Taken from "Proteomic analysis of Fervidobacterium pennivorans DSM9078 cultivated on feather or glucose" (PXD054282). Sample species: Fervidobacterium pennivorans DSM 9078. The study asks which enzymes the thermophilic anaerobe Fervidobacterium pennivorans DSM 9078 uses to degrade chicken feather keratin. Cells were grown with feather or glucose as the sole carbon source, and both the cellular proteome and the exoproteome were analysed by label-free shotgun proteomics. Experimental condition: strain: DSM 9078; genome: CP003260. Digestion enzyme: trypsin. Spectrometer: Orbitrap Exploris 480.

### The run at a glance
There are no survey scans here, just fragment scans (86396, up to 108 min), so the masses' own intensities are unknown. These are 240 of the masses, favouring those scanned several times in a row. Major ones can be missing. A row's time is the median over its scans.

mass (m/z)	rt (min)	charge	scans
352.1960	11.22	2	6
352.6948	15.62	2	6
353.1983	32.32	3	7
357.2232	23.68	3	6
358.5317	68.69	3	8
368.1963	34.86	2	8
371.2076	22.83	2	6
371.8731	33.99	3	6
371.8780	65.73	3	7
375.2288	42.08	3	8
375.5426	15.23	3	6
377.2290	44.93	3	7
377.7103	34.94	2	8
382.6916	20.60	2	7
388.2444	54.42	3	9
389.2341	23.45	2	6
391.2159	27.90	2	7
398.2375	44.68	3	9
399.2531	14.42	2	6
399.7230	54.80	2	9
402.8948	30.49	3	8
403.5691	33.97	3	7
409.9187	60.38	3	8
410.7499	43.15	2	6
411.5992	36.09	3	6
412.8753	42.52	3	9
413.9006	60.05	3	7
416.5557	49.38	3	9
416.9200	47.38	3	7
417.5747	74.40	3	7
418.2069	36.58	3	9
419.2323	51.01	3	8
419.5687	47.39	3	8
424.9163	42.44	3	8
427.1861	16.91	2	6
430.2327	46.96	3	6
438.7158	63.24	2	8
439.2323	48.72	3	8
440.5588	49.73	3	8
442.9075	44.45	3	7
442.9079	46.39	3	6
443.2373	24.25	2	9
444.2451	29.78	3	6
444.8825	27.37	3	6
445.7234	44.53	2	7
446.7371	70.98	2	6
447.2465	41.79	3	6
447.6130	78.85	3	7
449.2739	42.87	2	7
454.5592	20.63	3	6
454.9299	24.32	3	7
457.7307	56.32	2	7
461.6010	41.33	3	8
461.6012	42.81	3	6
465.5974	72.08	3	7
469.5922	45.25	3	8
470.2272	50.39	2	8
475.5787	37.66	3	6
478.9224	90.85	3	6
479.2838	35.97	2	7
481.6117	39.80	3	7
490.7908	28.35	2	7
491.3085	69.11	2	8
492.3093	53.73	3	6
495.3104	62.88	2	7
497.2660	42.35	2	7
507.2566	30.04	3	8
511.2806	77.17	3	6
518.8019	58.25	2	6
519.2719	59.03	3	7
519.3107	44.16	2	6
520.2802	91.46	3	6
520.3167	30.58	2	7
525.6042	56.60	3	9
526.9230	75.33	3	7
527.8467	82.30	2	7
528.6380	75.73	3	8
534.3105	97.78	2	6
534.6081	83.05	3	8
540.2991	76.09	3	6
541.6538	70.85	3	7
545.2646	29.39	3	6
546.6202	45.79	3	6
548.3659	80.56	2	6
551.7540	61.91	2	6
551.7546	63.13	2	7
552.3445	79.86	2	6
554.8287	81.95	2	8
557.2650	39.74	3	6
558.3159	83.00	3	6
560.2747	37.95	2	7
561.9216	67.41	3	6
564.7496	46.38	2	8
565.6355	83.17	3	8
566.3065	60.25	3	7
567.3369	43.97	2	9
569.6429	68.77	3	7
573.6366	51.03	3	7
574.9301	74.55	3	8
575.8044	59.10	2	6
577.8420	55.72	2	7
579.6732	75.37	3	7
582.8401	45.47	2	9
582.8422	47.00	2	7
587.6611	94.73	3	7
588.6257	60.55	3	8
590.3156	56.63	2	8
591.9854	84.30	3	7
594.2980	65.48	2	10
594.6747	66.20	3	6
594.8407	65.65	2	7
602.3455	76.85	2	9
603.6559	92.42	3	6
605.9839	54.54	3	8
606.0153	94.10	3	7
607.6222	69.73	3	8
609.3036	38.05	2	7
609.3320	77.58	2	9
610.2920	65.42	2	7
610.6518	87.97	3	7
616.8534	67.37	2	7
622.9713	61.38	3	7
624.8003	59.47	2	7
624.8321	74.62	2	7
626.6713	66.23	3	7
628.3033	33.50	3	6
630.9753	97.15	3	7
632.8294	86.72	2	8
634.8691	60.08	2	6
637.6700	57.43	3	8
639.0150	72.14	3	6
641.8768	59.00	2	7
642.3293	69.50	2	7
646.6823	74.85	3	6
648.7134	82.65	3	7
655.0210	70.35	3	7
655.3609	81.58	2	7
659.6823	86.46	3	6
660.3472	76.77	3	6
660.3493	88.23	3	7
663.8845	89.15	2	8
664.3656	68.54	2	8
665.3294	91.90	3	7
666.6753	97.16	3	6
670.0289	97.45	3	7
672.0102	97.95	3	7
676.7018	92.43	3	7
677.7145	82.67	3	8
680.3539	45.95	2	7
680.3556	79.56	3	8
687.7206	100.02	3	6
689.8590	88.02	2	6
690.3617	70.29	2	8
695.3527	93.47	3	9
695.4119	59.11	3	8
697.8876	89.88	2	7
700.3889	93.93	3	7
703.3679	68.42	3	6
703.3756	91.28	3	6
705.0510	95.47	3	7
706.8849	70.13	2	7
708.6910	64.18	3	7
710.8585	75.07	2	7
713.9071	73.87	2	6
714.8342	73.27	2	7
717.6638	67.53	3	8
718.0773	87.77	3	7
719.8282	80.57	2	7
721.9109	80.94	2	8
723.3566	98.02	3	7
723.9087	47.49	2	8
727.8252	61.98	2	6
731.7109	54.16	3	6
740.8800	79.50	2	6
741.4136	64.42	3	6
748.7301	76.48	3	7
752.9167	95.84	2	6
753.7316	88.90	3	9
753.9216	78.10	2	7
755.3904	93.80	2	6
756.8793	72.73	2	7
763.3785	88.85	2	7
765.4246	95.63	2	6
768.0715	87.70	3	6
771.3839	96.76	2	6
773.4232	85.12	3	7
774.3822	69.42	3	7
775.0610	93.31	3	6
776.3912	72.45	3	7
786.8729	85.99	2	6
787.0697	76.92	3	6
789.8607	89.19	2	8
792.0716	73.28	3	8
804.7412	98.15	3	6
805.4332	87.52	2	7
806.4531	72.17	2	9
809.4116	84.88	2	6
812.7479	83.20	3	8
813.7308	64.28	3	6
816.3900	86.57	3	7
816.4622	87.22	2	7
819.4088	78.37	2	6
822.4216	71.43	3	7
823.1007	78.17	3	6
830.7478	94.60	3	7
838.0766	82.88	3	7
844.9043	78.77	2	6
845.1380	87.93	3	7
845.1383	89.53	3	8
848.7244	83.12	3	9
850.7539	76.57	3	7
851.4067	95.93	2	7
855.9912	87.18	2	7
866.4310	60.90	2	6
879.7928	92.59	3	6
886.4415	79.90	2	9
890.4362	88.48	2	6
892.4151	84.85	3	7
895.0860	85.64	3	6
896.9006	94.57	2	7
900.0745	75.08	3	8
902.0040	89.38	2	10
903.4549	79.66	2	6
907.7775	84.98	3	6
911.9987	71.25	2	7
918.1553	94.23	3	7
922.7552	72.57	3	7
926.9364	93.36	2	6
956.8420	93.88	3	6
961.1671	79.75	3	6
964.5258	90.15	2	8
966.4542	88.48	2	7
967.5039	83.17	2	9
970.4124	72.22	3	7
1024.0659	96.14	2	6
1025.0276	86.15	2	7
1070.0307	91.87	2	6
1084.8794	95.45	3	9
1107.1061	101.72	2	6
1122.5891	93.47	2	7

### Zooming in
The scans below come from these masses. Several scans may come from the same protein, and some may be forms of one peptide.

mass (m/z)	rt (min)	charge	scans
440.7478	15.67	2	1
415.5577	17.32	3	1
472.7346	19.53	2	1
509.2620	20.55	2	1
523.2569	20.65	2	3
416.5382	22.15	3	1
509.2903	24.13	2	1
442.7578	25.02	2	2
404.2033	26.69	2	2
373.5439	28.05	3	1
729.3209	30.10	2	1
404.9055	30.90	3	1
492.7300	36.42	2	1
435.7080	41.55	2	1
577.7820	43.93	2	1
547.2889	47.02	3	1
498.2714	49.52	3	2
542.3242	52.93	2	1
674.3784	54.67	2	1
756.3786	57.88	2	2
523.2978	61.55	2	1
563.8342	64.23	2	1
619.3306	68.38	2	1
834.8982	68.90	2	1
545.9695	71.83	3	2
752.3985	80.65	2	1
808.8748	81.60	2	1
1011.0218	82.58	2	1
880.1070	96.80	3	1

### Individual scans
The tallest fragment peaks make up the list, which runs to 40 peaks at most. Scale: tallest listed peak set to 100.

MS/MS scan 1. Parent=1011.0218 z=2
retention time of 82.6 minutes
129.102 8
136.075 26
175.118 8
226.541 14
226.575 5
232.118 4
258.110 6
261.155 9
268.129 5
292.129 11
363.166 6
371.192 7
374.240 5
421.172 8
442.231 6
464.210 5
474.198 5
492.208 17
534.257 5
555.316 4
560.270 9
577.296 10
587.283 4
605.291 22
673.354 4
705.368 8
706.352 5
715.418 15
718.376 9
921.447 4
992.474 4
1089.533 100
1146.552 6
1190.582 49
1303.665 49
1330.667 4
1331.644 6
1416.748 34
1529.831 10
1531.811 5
ID: AYGAEIILTPASEGMTGAIR
Certainty: 99%
Also possible: n/a
Labelled peaks: 175.118 [y1], 705.368 [y7], 921.447 [y9], 992.474 [y10], 1089.533 [y11], 1190.582 [y12], 1303.665 [y13], 1416.748 [y14], 1529.831 [y15], 292.129 [b3], 363.166 [b4], 492.208 [b5], 605.291 [b6], 718.376 [b7], 474.198 [b5-H2O], 587.283 [b6-H2O], 464.210 [a5], 577.296 [a6], 258.110 [GAE internal], 371.192 [GAEI internal], 421.172 [YGAE internal], 136.075 [Y immonium]

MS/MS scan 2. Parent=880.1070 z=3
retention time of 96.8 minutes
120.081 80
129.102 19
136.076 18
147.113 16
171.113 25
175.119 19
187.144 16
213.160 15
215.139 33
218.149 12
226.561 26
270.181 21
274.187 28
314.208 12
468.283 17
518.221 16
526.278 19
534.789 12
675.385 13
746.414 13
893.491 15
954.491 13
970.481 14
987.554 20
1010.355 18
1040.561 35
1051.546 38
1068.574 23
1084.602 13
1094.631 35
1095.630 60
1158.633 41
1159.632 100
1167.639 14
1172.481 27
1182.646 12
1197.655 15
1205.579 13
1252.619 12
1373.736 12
ID: ILNRDVIDEVVTVSDESAFEMTR
Certainty: 60%
Also possible: n/a
Labelled peaks: 175.119 [y1], 1172.481 [y10], 1068.574 [b9], 534.789 [b9++], 1167.639 [b10], 1051.546 [b9-NH3], 526.278 [b9-NH3++], 675.385 [b12-H2O++], 120.081 [F immonium]

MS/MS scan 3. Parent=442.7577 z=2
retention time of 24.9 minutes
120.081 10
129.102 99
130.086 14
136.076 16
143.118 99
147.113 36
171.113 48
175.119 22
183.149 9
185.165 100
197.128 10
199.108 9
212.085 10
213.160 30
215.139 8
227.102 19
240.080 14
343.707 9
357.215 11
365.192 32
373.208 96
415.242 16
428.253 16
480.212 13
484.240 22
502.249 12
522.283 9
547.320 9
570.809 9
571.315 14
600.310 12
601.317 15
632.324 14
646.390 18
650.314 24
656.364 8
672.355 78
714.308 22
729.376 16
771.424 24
ID: IVAVEPEK
Certainty: 99%
Also possible: n/a
Labelled peaks: 147.113 [y1], 373.208 [y3], 502.249 [y4], 601.317 [y5], 672.355 [y6], 771.424 [y7], 213.160 [b2], 129.102 [y1-H2O], 130.086 [y1-NH3], 484.240 [y4-H2O], 185.165 [a2], 143.118 [VA-CO internal], 171.113 [VA internal], 199.108 [EP-CO internal], 227.102 [EP internal]

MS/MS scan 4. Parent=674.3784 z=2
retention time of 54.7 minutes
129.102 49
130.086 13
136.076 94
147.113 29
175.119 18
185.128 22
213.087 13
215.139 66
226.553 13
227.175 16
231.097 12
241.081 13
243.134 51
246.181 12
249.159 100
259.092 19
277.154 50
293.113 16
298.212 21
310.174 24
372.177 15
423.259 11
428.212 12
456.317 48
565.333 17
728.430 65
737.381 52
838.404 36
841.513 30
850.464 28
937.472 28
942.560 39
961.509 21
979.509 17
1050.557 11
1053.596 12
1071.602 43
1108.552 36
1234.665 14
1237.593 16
ID: IYETIGNTPIVK
Certainty: 99%
Also possible: n/a
Labelled peaks: 147.113 [y1], 246.181 [y2], 456.317 [y4], 728.430 [y7], 841.513 [y8], 942.560 [y9], 1071.602 [y10], 1234.665 [y11], 277.154 [b2], 129.102 [y1-H2O], 130.086 [y1-NH3], 1053.596 [y10-H2O], 249.159 [a2], 213.087 [ET-H2O internal], 215.139 [TI internal], 231.097 [ET internal], 293.113 [YE internal], 136.076 [Y immonium]

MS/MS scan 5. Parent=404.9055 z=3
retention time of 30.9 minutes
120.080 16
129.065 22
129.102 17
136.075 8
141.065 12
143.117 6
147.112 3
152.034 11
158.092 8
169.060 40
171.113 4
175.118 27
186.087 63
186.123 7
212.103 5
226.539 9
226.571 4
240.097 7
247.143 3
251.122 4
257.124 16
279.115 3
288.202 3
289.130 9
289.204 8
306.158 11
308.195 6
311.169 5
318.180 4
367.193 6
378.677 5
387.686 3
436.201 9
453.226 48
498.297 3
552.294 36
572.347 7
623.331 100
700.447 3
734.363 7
ID: NVEAVKGVLQR
Certainty: 90%
Also possible: n/a
Labelled peaks: 175.118 [y1], 572.347 [y5], 700.447 [y6], 158.092 [y1-NH3], 498.297 [y4-NH3], 186.123 [a2]

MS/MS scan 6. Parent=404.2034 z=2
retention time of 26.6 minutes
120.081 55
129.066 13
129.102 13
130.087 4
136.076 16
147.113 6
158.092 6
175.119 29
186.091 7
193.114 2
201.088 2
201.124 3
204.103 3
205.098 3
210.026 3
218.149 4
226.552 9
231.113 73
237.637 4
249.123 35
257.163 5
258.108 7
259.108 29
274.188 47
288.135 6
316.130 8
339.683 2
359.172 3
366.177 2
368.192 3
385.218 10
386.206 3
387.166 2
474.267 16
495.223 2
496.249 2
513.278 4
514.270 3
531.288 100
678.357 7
ID: EFGAEVR
Certainty: 99%
Also possible: n/a
Labelled peaks: 175.119 [y1], 274.188 [y2], 474.267 [y4], 237.637 [y4++], 531.288 [y5], 678.357 [y6], 339.683 [y6++], 158.092 [y1-NH3], 257.163 [y2-NH3], 385.218 [y3-H2O], 386.206 [y3-NH3], 513.278 [y5-H2O], 259.108 [b2-H2O], 316.130 [b3-H2O], 387.166 [b4-H2O], 249.123 [a2], 129.066 [GA internal], 201.088 [AE internal], 205.098 [FG internal], 258.108 [GAE internal], 120.081 [F immonium]

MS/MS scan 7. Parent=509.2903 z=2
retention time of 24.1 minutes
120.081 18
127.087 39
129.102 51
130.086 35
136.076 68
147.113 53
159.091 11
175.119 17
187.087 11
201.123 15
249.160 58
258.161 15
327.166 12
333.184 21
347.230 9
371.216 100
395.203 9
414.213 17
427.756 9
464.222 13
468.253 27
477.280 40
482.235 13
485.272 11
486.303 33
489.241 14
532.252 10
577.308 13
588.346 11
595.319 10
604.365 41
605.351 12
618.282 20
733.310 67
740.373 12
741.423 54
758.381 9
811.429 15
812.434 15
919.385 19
ID: YIHGTVSIK
Certainty: 99%
Also possible: n/a
Labelled peaks: 147.113 [y1], 347.230 [y3], 604.365 [y6], 741.423 [y7], 371.216 [y7++], 427.756 [y8++], 414.213 [b3], 758.381 [b7], 129.102 [y1-H2O], 130.086 [y1-NH3], 740.373 [b7-H2O], 249.160 [a2], 201.123 [TV internal], 395.203 [HGTV internal], 136.076 [Y immonium]

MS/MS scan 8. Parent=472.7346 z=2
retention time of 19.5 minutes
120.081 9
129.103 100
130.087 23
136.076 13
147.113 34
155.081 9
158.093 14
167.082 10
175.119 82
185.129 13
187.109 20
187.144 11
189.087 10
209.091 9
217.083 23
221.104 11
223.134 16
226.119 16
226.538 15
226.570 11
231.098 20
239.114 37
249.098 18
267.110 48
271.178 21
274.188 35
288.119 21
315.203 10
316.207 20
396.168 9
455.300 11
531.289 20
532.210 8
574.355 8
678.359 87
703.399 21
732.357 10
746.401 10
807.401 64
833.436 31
Against scan 6, the neutral mass is about 137.06 Da heavier. Shared peaks include that scan's y1, y2, y5 and y6.
ID: HEFGAEVR
Certainty: 99%
Also possible: n/a
Labelled peaks: 175.119 [y1], 274.188 [y2], 531.289 [y5], 678.359 [y6], 807.401 [y7], 267.110 [b2], 158.093 [y1-NH3], 249.098 [b2-H2O], 396.168 [b3-H2O], 239.114 [a2], 120.081 [F immonium]

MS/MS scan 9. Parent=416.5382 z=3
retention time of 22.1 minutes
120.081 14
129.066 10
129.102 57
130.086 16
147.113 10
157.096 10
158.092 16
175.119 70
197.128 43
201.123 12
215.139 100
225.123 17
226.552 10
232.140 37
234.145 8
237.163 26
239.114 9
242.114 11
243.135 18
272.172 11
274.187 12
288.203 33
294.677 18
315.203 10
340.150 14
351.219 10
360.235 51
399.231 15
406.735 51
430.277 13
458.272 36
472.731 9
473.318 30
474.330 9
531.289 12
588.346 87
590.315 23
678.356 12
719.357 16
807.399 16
Compared with scan 8, the neutral mass is about 303.14 Da heavier. The peaks in common include that scan's y1, y2, y5, y6 and y7.
ID: TTTHEFGAEVR
Certainty: 99%
Also possible: n/a
Labelled peaks: 175.119 [y1], 274.187 [y2], 531.289 [y5], 678.356 [y6], 807.399 [y7], 472.731 [y8++], 158.092 [y1-NH3], 120.081 [F immonium]

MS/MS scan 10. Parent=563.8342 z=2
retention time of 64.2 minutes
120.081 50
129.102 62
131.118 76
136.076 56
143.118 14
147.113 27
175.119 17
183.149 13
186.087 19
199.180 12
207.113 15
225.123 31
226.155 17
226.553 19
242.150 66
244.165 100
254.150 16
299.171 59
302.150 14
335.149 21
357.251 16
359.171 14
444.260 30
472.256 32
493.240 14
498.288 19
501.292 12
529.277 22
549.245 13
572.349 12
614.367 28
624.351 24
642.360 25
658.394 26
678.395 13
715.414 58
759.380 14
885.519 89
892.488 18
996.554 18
ID: IQGIGPGFIPK
Certainty: 99%
Also possible: n/a
Labelled peaks: 147.113 [y1], 244.165 [y2], 357.251 [y3], 658.394 [y6], 715.414 [y7], 885.519 [y9], 242.150 [b2], 299.171 [b3], 129.102 [y1-H2O], 226.155 [y2-H2O], 996.554 [y10-NH3], 225.123 [b2-NH3], 186.087 [QG internal], 302.150 [PGF internal], 359.171 [GPGF internal], 120.081 [F immonium]

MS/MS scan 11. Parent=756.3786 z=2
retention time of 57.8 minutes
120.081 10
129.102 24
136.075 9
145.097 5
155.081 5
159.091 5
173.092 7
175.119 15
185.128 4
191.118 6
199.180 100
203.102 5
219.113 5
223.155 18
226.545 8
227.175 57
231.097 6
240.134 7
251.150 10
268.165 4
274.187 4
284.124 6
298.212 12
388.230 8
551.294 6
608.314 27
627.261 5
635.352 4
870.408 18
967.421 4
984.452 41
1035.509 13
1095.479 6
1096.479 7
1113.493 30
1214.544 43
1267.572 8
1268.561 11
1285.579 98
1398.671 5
ID: IIATENDFGYNVR
Certainty: 99%
Also possible: n/a
Labelled peaks: 175.119 [y1], 274.187 [y2], 388.230 [y3], 551.294 [y4], 608.314 [y5], 870.408 [y7], 984.452 [y8], 1113.493 [y9], 1214.544 [y10], 1285.579 [y11], 1398.671 [y12], 227.175 [b2], 298.212 [b3], 967.421 [y8-NH3], 1095.479 [y9-H2O], 1267.572 [y11-H2O], 1268.561 [y11-NH3], 199.180 [a2], 145.097 [AT-CO internal], 155.081 [AT-H2O internal], 173.092 [AT internal], 185.128 [IA internal], 203.102 [TE-CO internal], 231.097 [TE internal], 120.081 [F immonium], 136.075 [Y immonium], 1096.479 [y9-H2O M+1]

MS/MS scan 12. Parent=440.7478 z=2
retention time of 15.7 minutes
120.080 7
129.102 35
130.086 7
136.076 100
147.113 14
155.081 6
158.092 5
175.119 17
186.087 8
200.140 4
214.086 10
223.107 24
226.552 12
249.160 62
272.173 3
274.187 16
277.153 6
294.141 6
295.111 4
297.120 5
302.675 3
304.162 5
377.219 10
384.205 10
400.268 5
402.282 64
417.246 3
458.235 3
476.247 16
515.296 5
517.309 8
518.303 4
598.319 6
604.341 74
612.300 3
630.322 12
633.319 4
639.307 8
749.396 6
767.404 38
ID: LYSDVRK
Certainty: 98%
Also possible: n/a
Labelled peaks: 147.113 [y1], 402.282 [y3], 517.309 [y4], 604.341 [y5], 302.675 [y5++], 767.404 [y6], 384.205 [y6++], 277.153 [b2], 129.102 [y1-H2O], 130.086 [y1-NH3], 749.396 [y6-H2O], 249.160 [a2], 458.235 [SDVR internal], 136.076 [Y immonium]

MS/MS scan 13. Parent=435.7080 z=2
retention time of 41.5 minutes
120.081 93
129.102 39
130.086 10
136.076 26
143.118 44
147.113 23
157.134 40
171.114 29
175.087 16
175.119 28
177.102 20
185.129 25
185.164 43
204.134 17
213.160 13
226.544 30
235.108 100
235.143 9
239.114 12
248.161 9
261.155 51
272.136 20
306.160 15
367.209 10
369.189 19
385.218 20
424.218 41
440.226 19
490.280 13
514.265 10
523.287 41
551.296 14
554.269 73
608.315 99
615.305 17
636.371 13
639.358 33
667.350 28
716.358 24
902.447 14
Against scan 11, the neutral mass is about 641.34 Da lighter. Shared peaks include that scan's y1, y4 and y5.
ID: DFGYNVR
Certainty: 60%
Also possible: n/a
Labelled peaks: 175.119 [y1], 551.296 [y4], 608.315 [y5], 235.108 [a2], 120.081 [F immonium], 136.076 [Y immonium]

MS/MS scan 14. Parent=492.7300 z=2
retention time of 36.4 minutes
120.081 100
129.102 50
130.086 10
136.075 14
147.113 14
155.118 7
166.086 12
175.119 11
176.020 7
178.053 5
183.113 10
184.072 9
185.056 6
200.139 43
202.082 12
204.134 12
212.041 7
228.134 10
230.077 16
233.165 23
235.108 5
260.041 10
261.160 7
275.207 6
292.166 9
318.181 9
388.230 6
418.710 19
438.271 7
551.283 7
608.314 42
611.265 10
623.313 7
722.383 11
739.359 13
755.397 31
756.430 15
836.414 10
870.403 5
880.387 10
Against scan 11, this peptide measures about 527.30 Da lighter. Shared peaks include that scan's y1, y3, y5 and y7.
ID: NDFGYNVR
Certainty: 99%
Also possible: n/a
Labelled peaks: 175.119 [y1], 388.230 [y3], 608.314 [y5], 870.403 [y7], 230.077 [b2], 202.082 [a2], 120.081 [F immonium], 136.075 [Y immonium]

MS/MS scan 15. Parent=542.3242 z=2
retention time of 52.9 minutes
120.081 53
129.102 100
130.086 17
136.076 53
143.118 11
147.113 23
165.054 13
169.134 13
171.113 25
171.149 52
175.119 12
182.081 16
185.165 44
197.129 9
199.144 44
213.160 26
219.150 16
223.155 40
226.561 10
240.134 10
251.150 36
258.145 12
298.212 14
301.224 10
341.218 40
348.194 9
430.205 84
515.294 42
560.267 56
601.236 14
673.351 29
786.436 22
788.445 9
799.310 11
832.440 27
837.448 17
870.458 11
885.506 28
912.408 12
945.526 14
ID: VVVILPDGGSK
Certainty: 99%
Also possible: n/a
Labelled peaks: 147.113 [y1], 560.267 [y6], 673.351 [y7], 786.436 [y8], 885.506 [y9], 199.144 [b2], 298.212 [b3], 129.102 [y1-H2O], 130.086 [y1-NH3], 171.149 [a2]

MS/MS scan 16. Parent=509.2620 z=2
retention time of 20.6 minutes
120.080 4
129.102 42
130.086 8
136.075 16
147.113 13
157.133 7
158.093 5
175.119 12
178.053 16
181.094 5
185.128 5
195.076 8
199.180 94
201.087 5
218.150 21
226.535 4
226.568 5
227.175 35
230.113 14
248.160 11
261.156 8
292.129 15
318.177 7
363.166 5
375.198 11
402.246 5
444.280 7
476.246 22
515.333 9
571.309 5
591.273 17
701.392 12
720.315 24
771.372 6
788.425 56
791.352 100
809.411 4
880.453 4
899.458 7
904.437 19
ID: LLAEDTGGNK
Certainty: 99%
Also possible: n/a
Labelled peaks: 147.113 [y1], 261.156 [y2], 318.177 [y3], 375.198 [y4], 476.246 [y5], 591.273 [y6], 720.315 [y7], 791.352 [y8], 904.437 [y9], 227.175 [b2], 129.102 [y1-H2O], 130.086 [y1-NH3], 230.113 [y5-NH3++], 199.180 [a2], 157.133 [LA-CO internal], 185.128 [LA internal], 201.087 [AE internal]
Probably mixed in: TQSGEIQVR/2 at m/z 509.27, with 175.119 [y1], 402.246 [y3], 515.333 [y4], 701.392 [y6], 788.425 [y7]

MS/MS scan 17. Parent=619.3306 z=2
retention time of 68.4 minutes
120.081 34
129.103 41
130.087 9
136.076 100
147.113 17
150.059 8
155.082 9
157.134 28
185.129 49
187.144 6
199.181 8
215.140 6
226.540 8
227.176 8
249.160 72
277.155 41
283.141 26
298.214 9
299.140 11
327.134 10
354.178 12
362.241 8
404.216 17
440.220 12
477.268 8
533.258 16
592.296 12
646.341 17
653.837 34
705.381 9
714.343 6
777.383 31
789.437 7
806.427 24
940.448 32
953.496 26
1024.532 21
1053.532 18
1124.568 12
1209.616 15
ID: IALYMIEGAEK
Certainty: 99%
Also possible: n/a
Labelled peaks: 147.113 [y1], 404.216 [y4], 533.258 [y5], 646.341 [y6], 777.383 [y7], 940.448 [y8], 1053.532 [y9], 1124.568 [y10], 185.129 [b2], 298.214 [b3], 129.103 [y1-H2O], 130.087 [y1-NH3], 157.134 [a2], 249.160 [LY-CO internal], 277.155 [LY internal], 136.076 [Y immonium]

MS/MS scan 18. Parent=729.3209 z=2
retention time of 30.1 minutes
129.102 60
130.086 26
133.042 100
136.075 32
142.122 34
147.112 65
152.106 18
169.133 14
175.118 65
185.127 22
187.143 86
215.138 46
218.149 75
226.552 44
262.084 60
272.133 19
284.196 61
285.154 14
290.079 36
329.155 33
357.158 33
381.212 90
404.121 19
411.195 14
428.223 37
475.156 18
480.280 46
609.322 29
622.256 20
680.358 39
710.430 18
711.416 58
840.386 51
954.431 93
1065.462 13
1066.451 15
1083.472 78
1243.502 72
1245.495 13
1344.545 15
ID: LTC[+57.0215]ENC[+57.0215]AEVYAK
Certainty: 99%
Also possible: n/a
Labelled peaks: 147.112 [y1], 218.149 [y2], 381.212 [y3], 480.280 [y4], 609.322 [y5], 680.358 [y6], 840.386 [y7], 954.431 [y8], 1083.472 [y9], 1243.502 [y10], 622.256 [y10++], 1344.545 [y11], 215.138 [b2], 129.102 [y1-H2O], 130.086 [y1-NH3], 1065.462 [y9-H2O], 1066.451 [y9-NH3], 357.158 [b3-H2O], 187.143 [a2], 262.084 [TC[+57.0215] internal], 290.079 [C[+57.0215]E internal], 404.121 [C[+57.0215]EN internal], 475.156 [ENC[+57.0215]A internal], 133.042 [C(cam) immonium], 136.075 [Y immonium]

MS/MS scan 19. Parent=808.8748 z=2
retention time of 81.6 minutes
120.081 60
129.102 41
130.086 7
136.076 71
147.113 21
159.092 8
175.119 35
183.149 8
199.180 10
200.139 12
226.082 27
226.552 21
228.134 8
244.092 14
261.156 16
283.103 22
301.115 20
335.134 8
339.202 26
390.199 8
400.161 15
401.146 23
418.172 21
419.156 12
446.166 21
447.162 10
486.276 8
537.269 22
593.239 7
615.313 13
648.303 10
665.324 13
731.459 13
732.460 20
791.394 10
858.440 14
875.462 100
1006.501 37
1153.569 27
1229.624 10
ID: ENGYFMPLQFENK
Certainty: 99%
Also possible: n/a
Labelled peaks: 147.113 [y1], 261.156 [y2], 390.199 [y3], 537.269 [y4], 665.324 [y5], 875.462 [y7], 1006.501 [y8], 1153.569 [y9], 244.092 [b2], 301.115 [b3], 129.102 [y1-H2O], 130.086 [y1-NH3], 648.303 [y5-NH3], 858.440 [y7-NH3], 226.082 [b2-H2O], 283.103 [b3-H2O], 446.166 [b4-H2O], 593.239 [b5-H2O], 335.134 [NGY internal], 339.202 [PLQ internal], 615.313 [PLQFE internal], 120.081 [F immonium], 136.076 [Y immonium]

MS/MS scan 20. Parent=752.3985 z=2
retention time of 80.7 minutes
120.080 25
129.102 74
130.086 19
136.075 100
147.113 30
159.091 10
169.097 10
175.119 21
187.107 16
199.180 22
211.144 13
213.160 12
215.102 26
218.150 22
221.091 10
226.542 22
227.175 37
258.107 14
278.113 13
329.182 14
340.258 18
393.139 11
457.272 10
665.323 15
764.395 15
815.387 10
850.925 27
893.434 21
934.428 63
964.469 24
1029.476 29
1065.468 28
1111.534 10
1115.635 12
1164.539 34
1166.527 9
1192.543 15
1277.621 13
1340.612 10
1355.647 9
ID: LIIVMPESMSVER
Certainty: 90%
Also possible: n/a
Labelled peaks: 175.119 [y1], 934.428 [y8], 1065.468 [y9], 1164.539 [y10], 1277.621 [y11], 227.175 [b2], 340.258 [b3], 199.180 [a2]
Probably mixed in: YGGDFAEVFVEDR/2 at m/z 752.34, with 221.091 [b2], 278.113 [b3], 393.139 [b4], 665.323 [y5], 764.395 [y6], 893.434 [y7], 964.469 [y8], 1111.534 [y9], 1340.612 [y12]

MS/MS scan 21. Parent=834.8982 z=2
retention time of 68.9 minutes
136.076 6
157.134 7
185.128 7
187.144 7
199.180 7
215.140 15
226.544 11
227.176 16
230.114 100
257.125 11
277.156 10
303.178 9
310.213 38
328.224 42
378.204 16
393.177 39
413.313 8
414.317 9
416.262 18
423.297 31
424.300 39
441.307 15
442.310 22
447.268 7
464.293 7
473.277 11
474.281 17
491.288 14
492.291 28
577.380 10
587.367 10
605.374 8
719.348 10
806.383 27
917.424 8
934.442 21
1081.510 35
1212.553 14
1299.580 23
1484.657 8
ID: IAGGASMFQSGMDIGAR
Certainty: 99%
Also possible: n/a
Labelled peaks: 303.178 [y3], 416.262 [y4], 719.348 [y7], 806.383 [y8], 934.442 [y9], 1081.510 [y10], 1212.553 [y11], 1299.580 [y12], 1484.657 [y15], 185.128 [b2], 917.424 [y9-NH3], 157.134 [a2], 257.125 [AGGA internal]

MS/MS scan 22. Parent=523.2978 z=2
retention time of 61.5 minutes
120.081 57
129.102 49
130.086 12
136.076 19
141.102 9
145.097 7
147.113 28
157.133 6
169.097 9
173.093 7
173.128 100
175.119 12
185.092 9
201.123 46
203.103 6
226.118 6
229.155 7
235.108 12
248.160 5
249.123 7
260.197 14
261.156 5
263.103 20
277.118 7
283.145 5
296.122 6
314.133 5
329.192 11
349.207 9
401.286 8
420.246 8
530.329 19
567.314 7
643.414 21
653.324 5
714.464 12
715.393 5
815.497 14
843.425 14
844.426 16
ID: ETTALEILR
Certainty: 95%
Also possible: n/a
Labelled peaks: 175.119 [y1], 401.286 [y3], 530.329 [y4], 643.414 [y5], 815.497 [y7], 314.133 [b3-H2O], 203.103 [a2]
Probably mixed in: SIEFFATTK/2 at m/z 522.27, with 147.113 [y1], 201.123 [b2], 248.160 [y2], 349.207 [y3], 420.246 [y4], 567.314 [y5], 843.425 [y7]

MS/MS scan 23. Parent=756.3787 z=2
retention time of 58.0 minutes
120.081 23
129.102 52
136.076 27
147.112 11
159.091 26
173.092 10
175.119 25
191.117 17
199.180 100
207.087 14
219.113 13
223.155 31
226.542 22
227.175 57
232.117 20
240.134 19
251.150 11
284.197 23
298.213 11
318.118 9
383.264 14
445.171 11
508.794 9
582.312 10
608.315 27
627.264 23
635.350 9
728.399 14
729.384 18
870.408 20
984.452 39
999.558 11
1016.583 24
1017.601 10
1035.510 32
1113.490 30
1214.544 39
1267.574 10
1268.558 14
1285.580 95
Same precursor as scan 11 and at about the same time. Recurring here: scan 11's b3, y1, y5, y7, y8, y9, y10 and y11.
ID: IIATENDFGYNVR
Certainty: 99%
Also possible: n/a
Labelled peaks: 175.119 [y1], 608.315 [y5], 870.408 [y7], 984.452 [y8], 1113.490 [y9], 1214.544 [y10], 1285.580 [y11], 227.175 [b2], 298.213 [b3], 1267.574 [y11-H2O], 1268.558 [y11-NH3], 199.180 [a2], 173.092 [AT internal], 120.081 [F immonium], 136.076 [Y immonium]

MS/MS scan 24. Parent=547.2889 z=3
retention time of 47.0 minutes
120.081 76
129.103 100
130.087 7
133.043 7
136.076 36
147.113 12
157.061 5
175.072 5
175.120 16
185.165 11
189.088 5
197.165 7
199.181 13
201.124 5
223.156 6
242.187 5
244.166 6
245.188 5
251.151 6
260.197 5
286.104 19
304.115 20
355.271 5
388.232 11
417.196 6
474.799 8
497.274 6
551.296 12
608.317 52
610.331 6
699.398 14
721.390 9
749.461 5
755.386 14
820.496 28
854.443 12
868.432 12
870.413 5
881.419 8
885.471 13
Against scan 23, this peptide measures about 128.10 Da heavier. Shared peaks include that scan's y1, y5 and y7. Shifted by that mass: scan 23's b2 to 355.271 (b3 here).
ID: KIIATENDFGYNVR
Certainty: 90%
Also possible: n/a
Labelled peaks: 175.120 [y1], 388.232 [y3], 551.296 [y4], 608.317 [y5], 755.386 [y6], 870.413 [y7], 242.187 [b2], 355.271 [b3], 885.471 [b8], 120.081 [F immonium], 136.076 [Y immonium]

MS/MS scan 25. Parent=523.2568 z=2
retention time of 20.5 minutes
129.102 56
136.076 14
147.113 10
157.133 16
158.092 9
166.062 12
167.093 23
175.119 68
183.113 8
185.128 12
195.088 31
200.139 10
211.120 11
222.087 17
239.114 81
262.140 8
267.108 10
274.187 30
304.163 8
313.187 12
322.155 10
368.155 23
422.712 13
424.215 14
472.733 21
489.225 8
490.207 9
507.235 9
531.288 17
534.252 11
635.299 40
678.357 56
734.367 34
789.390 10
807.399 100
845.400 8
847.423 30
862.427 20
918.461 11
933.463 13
Against scan 8, this peptide measures about 101.04 Da heavier. Recurring here: scan 8's y1, y2, y5, y6 and y7. Moved by the same mass: that scan's b2 to 368.155 (b3 here).
ID: THEFGAEVR
Certainty: 99%
Also possible: n/a
Labelled peaks: 175.119 [y1], 274.187 [y2], 531.288 [y5], 678.357 [y6], 807.399 [y7], 472.733 [y8++], 239.114 [b2], 368.155 [b3], 158.092 [y1-NH3], 789.390 [y7-H2O], 211.120 [a2], 267.108 [HE internal]

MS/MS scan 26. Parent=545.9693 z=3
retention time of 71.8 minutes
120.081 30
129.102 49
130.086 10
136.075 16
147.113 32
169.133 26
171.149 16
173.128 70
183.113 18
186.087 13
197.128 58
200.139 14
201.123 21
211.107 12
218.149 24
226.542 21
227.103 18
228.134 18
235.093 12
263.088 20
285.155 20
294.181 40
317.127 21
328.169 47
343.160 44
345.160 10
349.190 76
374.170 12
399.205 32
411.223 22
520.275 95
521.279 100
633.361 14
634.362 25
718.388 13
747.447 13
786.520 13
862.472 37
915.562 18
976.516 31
ID: SIEYDIETGKLLVR
Certainty: 60%
Also possible: n/a
Labelled peaks: 786.520 [y7], 915.562 [y8], 718.388 [y12++], 201.123 [b2], 183.113 [b2-H2O], 173.128 [a2], 136.075 [Y immonium]

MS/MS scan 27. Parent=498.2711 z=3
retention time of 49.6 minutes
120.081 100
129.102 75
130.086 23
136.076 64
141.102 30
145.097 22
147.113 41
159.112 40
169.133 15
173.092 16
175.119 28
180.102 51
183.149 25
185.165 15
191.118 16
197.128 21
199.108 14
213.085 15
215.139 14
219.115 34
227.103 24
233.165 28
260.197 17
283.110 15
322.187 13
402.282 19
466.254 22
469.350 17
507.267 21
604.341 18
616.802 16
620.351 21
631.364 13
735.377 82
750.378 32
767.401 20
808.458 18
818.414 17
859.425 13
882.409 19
Compared with scan 12, this peptide measures about 612.31 Da heavier. Recurring here: scan 12's y1, y3, y5 and y6.
ID: ATPELTLYSDVRK
Certainty: 90%
Also possible: n/a
Labelled peaks: 147.113 [y1], 402.282 [y3], 604.341 [y5], 767.401 [y6], 173.092 [b2], 129.102 [y1-H2O], 130.086 [y1-NH3], 750.378 [y6-NH3], 145.097 [a2], 136.076 [Y immonium]
Probably mixed in: LM[+15.9949]DLNAFR/2 at m/z 498.25, with 175.119 [y1], 322.187 [y2], 507.267 [y4], 620.351 [y5], 735.377 [y6], 882.409 [y7]

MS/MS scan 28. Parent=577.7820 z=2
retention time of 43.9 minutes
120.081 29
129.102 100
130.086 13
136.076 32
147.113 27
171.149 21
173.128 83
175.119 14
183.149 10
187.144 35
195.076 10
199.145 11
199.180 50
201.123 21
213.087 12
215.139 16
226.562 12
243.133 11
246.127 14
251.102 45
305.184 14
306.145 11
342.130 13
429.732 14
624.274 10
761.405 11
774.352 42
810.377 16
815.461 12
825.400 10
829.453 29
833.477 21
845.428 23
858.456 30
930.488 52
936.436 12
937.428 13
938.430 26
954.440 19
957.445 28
ID: SIEYDIETGK
Certainty: 90%
Also possible: n/a
Labelled peaks: 147.113 [y1], 305.184 [y3], 825.400 [y7], 954.440 [y8], 201.123 [b2], 129.102 [y1-H2O], 130.086 [y1-NH3], 936.436 [y8-H2O], 173.128 [a2], 136.076 [Y immonium]

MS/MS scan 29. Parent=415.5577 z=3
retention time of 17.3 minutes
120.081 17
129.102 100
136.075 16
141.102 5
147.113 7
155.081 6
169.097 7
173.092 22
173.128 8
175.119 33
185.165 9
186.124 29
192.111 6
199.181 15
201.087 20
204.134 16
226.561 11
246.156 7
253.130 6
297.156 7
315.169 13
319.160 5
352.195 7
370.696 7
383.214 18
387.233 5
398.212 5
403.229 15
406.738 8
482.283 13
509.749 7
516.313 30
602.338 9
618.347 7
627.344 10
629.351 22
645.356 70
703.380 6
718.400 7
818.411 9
Relative to scan 16, this peptide measures about 227.14 Da heavier. Moved by the same mass: scan 16's y4 to 602.338 (y6 here), y5 to 703.380 (y7 here), y6 to 818.411 (y8 here).
ID: LLAEDTGGNKAR
Certainty: 90%
Also possible: n/a
Labelled peaks: 175.119 [y1], 246.156 [y2], 602.338 [y6], 703.380 [y7], 352.195 [y7++], 818.411 [y8], 509.749 [y10++], 199.181 [a2]

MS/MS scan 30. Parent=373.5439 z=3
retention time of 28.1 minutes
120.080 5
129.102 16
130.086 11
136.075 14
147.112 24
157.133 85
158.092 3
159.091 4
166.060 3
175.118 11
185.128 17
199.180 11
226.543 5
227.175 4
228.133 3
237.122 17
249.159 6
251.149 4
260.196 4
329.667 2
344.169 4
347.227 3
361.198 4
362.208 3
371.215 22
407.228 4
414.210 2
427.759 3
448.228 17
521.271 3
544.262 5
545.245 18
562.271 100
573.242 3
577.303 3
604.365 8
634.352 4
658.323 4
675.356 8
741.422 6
Against scan 7, this peptide measures about 101.04 Da heavier. Shared peaks include scan 7's y1, y3, y6, y7, y7++ and y8++.
ID: TYIHGTVSIK
Certainty: 99%
Also possible: n/a
Labelled peaks: 147.112 [y1], 260.196 [y2], 347.227 [y3], 604.365 [y6], 741.422 [y7], 371.215 [y7++], 427.759 [y8++], 129.102 [y1-H2O], 130.086 [y1-NH3], 362.208 [y7-H2O++], 237.122 [a2], 414.210 [YIH internal], 136.075 [Y immonium]

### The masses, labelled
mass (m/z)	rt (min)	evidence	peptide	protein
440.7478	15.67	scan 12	LYSDVRK	Uncharacterized protein (H9UEN0)
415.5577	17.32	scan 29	LLAEDTGGNKAR	cheD
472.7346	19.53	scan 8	HEFGAEVR	Uncharacterized protein (H9UEN0)
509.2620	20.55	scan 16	LLAEDTGGNK	cheD
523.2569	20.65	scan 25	THEFGAEVR	Uncharacterized protein (H9UEN0)
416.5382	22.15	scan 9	TTTHEFGAEVR	Uncharacterized protein (H9UEN0)
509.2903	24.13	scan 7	YIHGTVSIK	Uncharacterized protein (H9UEN0)
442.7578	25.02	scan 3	IVAVEPEK	Cysteine synthase (H9UBD7)
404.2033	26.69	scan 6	EFGAEVR	Uncharacterized protein (H9UEN0)
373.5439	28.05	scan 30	TYIHGTVSIK	Uncharacterized protein (H9UEN0)
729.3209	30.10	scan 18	LTC[+57.0215]ENC[+57.0215]AEVYAK	Cysteine synthase (H9UBD7)
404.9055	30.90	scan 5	NVEAVKGVLQR	cheD
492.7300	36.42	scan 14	NDFGYNVR	Uncharacterized protein (H9UEN0)
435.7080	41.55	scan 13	DFGYNVR (uncertain)	Uncharacterized protein (H9UEN0), if the peptide is right
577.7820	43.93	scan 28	SIEYDIETGK	cheD
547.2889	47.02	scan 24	KIIATENDFGYNVR	Uncharacterized protein (H9UEN0)
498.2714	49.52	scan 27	ATPELTLYSDVRK	Uncharacterized protein (H9UEN0)
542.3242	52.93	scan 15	VVVILPDGGSK	Cysteine synthase (H9UBD7)
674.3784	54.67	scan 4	IYETIGNTPIVK	Cysteine synthase (H9UBD7)
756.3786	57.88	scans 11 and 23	IIATENDFGYNVR	Uncharacterized protein (H9UEN0)
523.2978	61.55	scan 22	ETTALEILR	Cysteine synthase (H9UBD7)
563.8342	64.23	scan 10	IQGIGPGFIPK	Cysteine synthase (H9UBD7)
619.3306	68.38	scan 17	IALYMIEGAEK	Cysteine synthase (H9UBD7)
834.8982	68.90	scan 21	IAGGASMFQSGMDIGAR	cheD
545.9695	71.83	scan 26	SIEYDIETGKLLVR (uncertain)	cheD, if the peptide is right
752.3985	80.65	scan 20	LIIVMPESMSVER	Cysteine synthase (H9UBD7)
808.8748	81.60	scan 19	ENGYFMPLQFENK	Cysteine synthase (H9UBD7)
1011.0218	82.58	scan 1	AYGAEIILTPASEGMTGAIR	Cysteine synthase (H9UBD7)
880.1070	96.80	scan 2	ILNRDVIDEVVTVSDESAFEMTR (uncertain)	Cysteine synthase (H9UBD7), if the peptide is right

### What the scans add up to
- Scans 1, 3, 4, 10, 15, 17, 18, 19, 20 and 22: 10 peptides of Cysteine synthase (Ferpe_0707, H9UBD7). These scans cover residues 6-17, 21-32, 46-56, 89-101, 107-126, 134-146, 154-162, 197-204, 218-228 and 285-295 of its 304 residues. Scan 2 may belong here too.
- Scans 5, 16, 21, 28 and 29: 5 peptides of Probable chemoreceptor glutamine deamidase CheD (cheD, H9U9Y9). These scans cover residues 89-116 and 121-142 of its 159 residues. Scan 26 may belong here too.
- Scans 6, 7, 8, 9, 11, 12, 14, 23, 24, 25, 27 and 30: 11 peptides of Uncharacterized protein (Ferpe_1924, H9UEN0). These scans cover residues 188-198 and 365-400 of its 445 residues. Scan 13 may belong here too.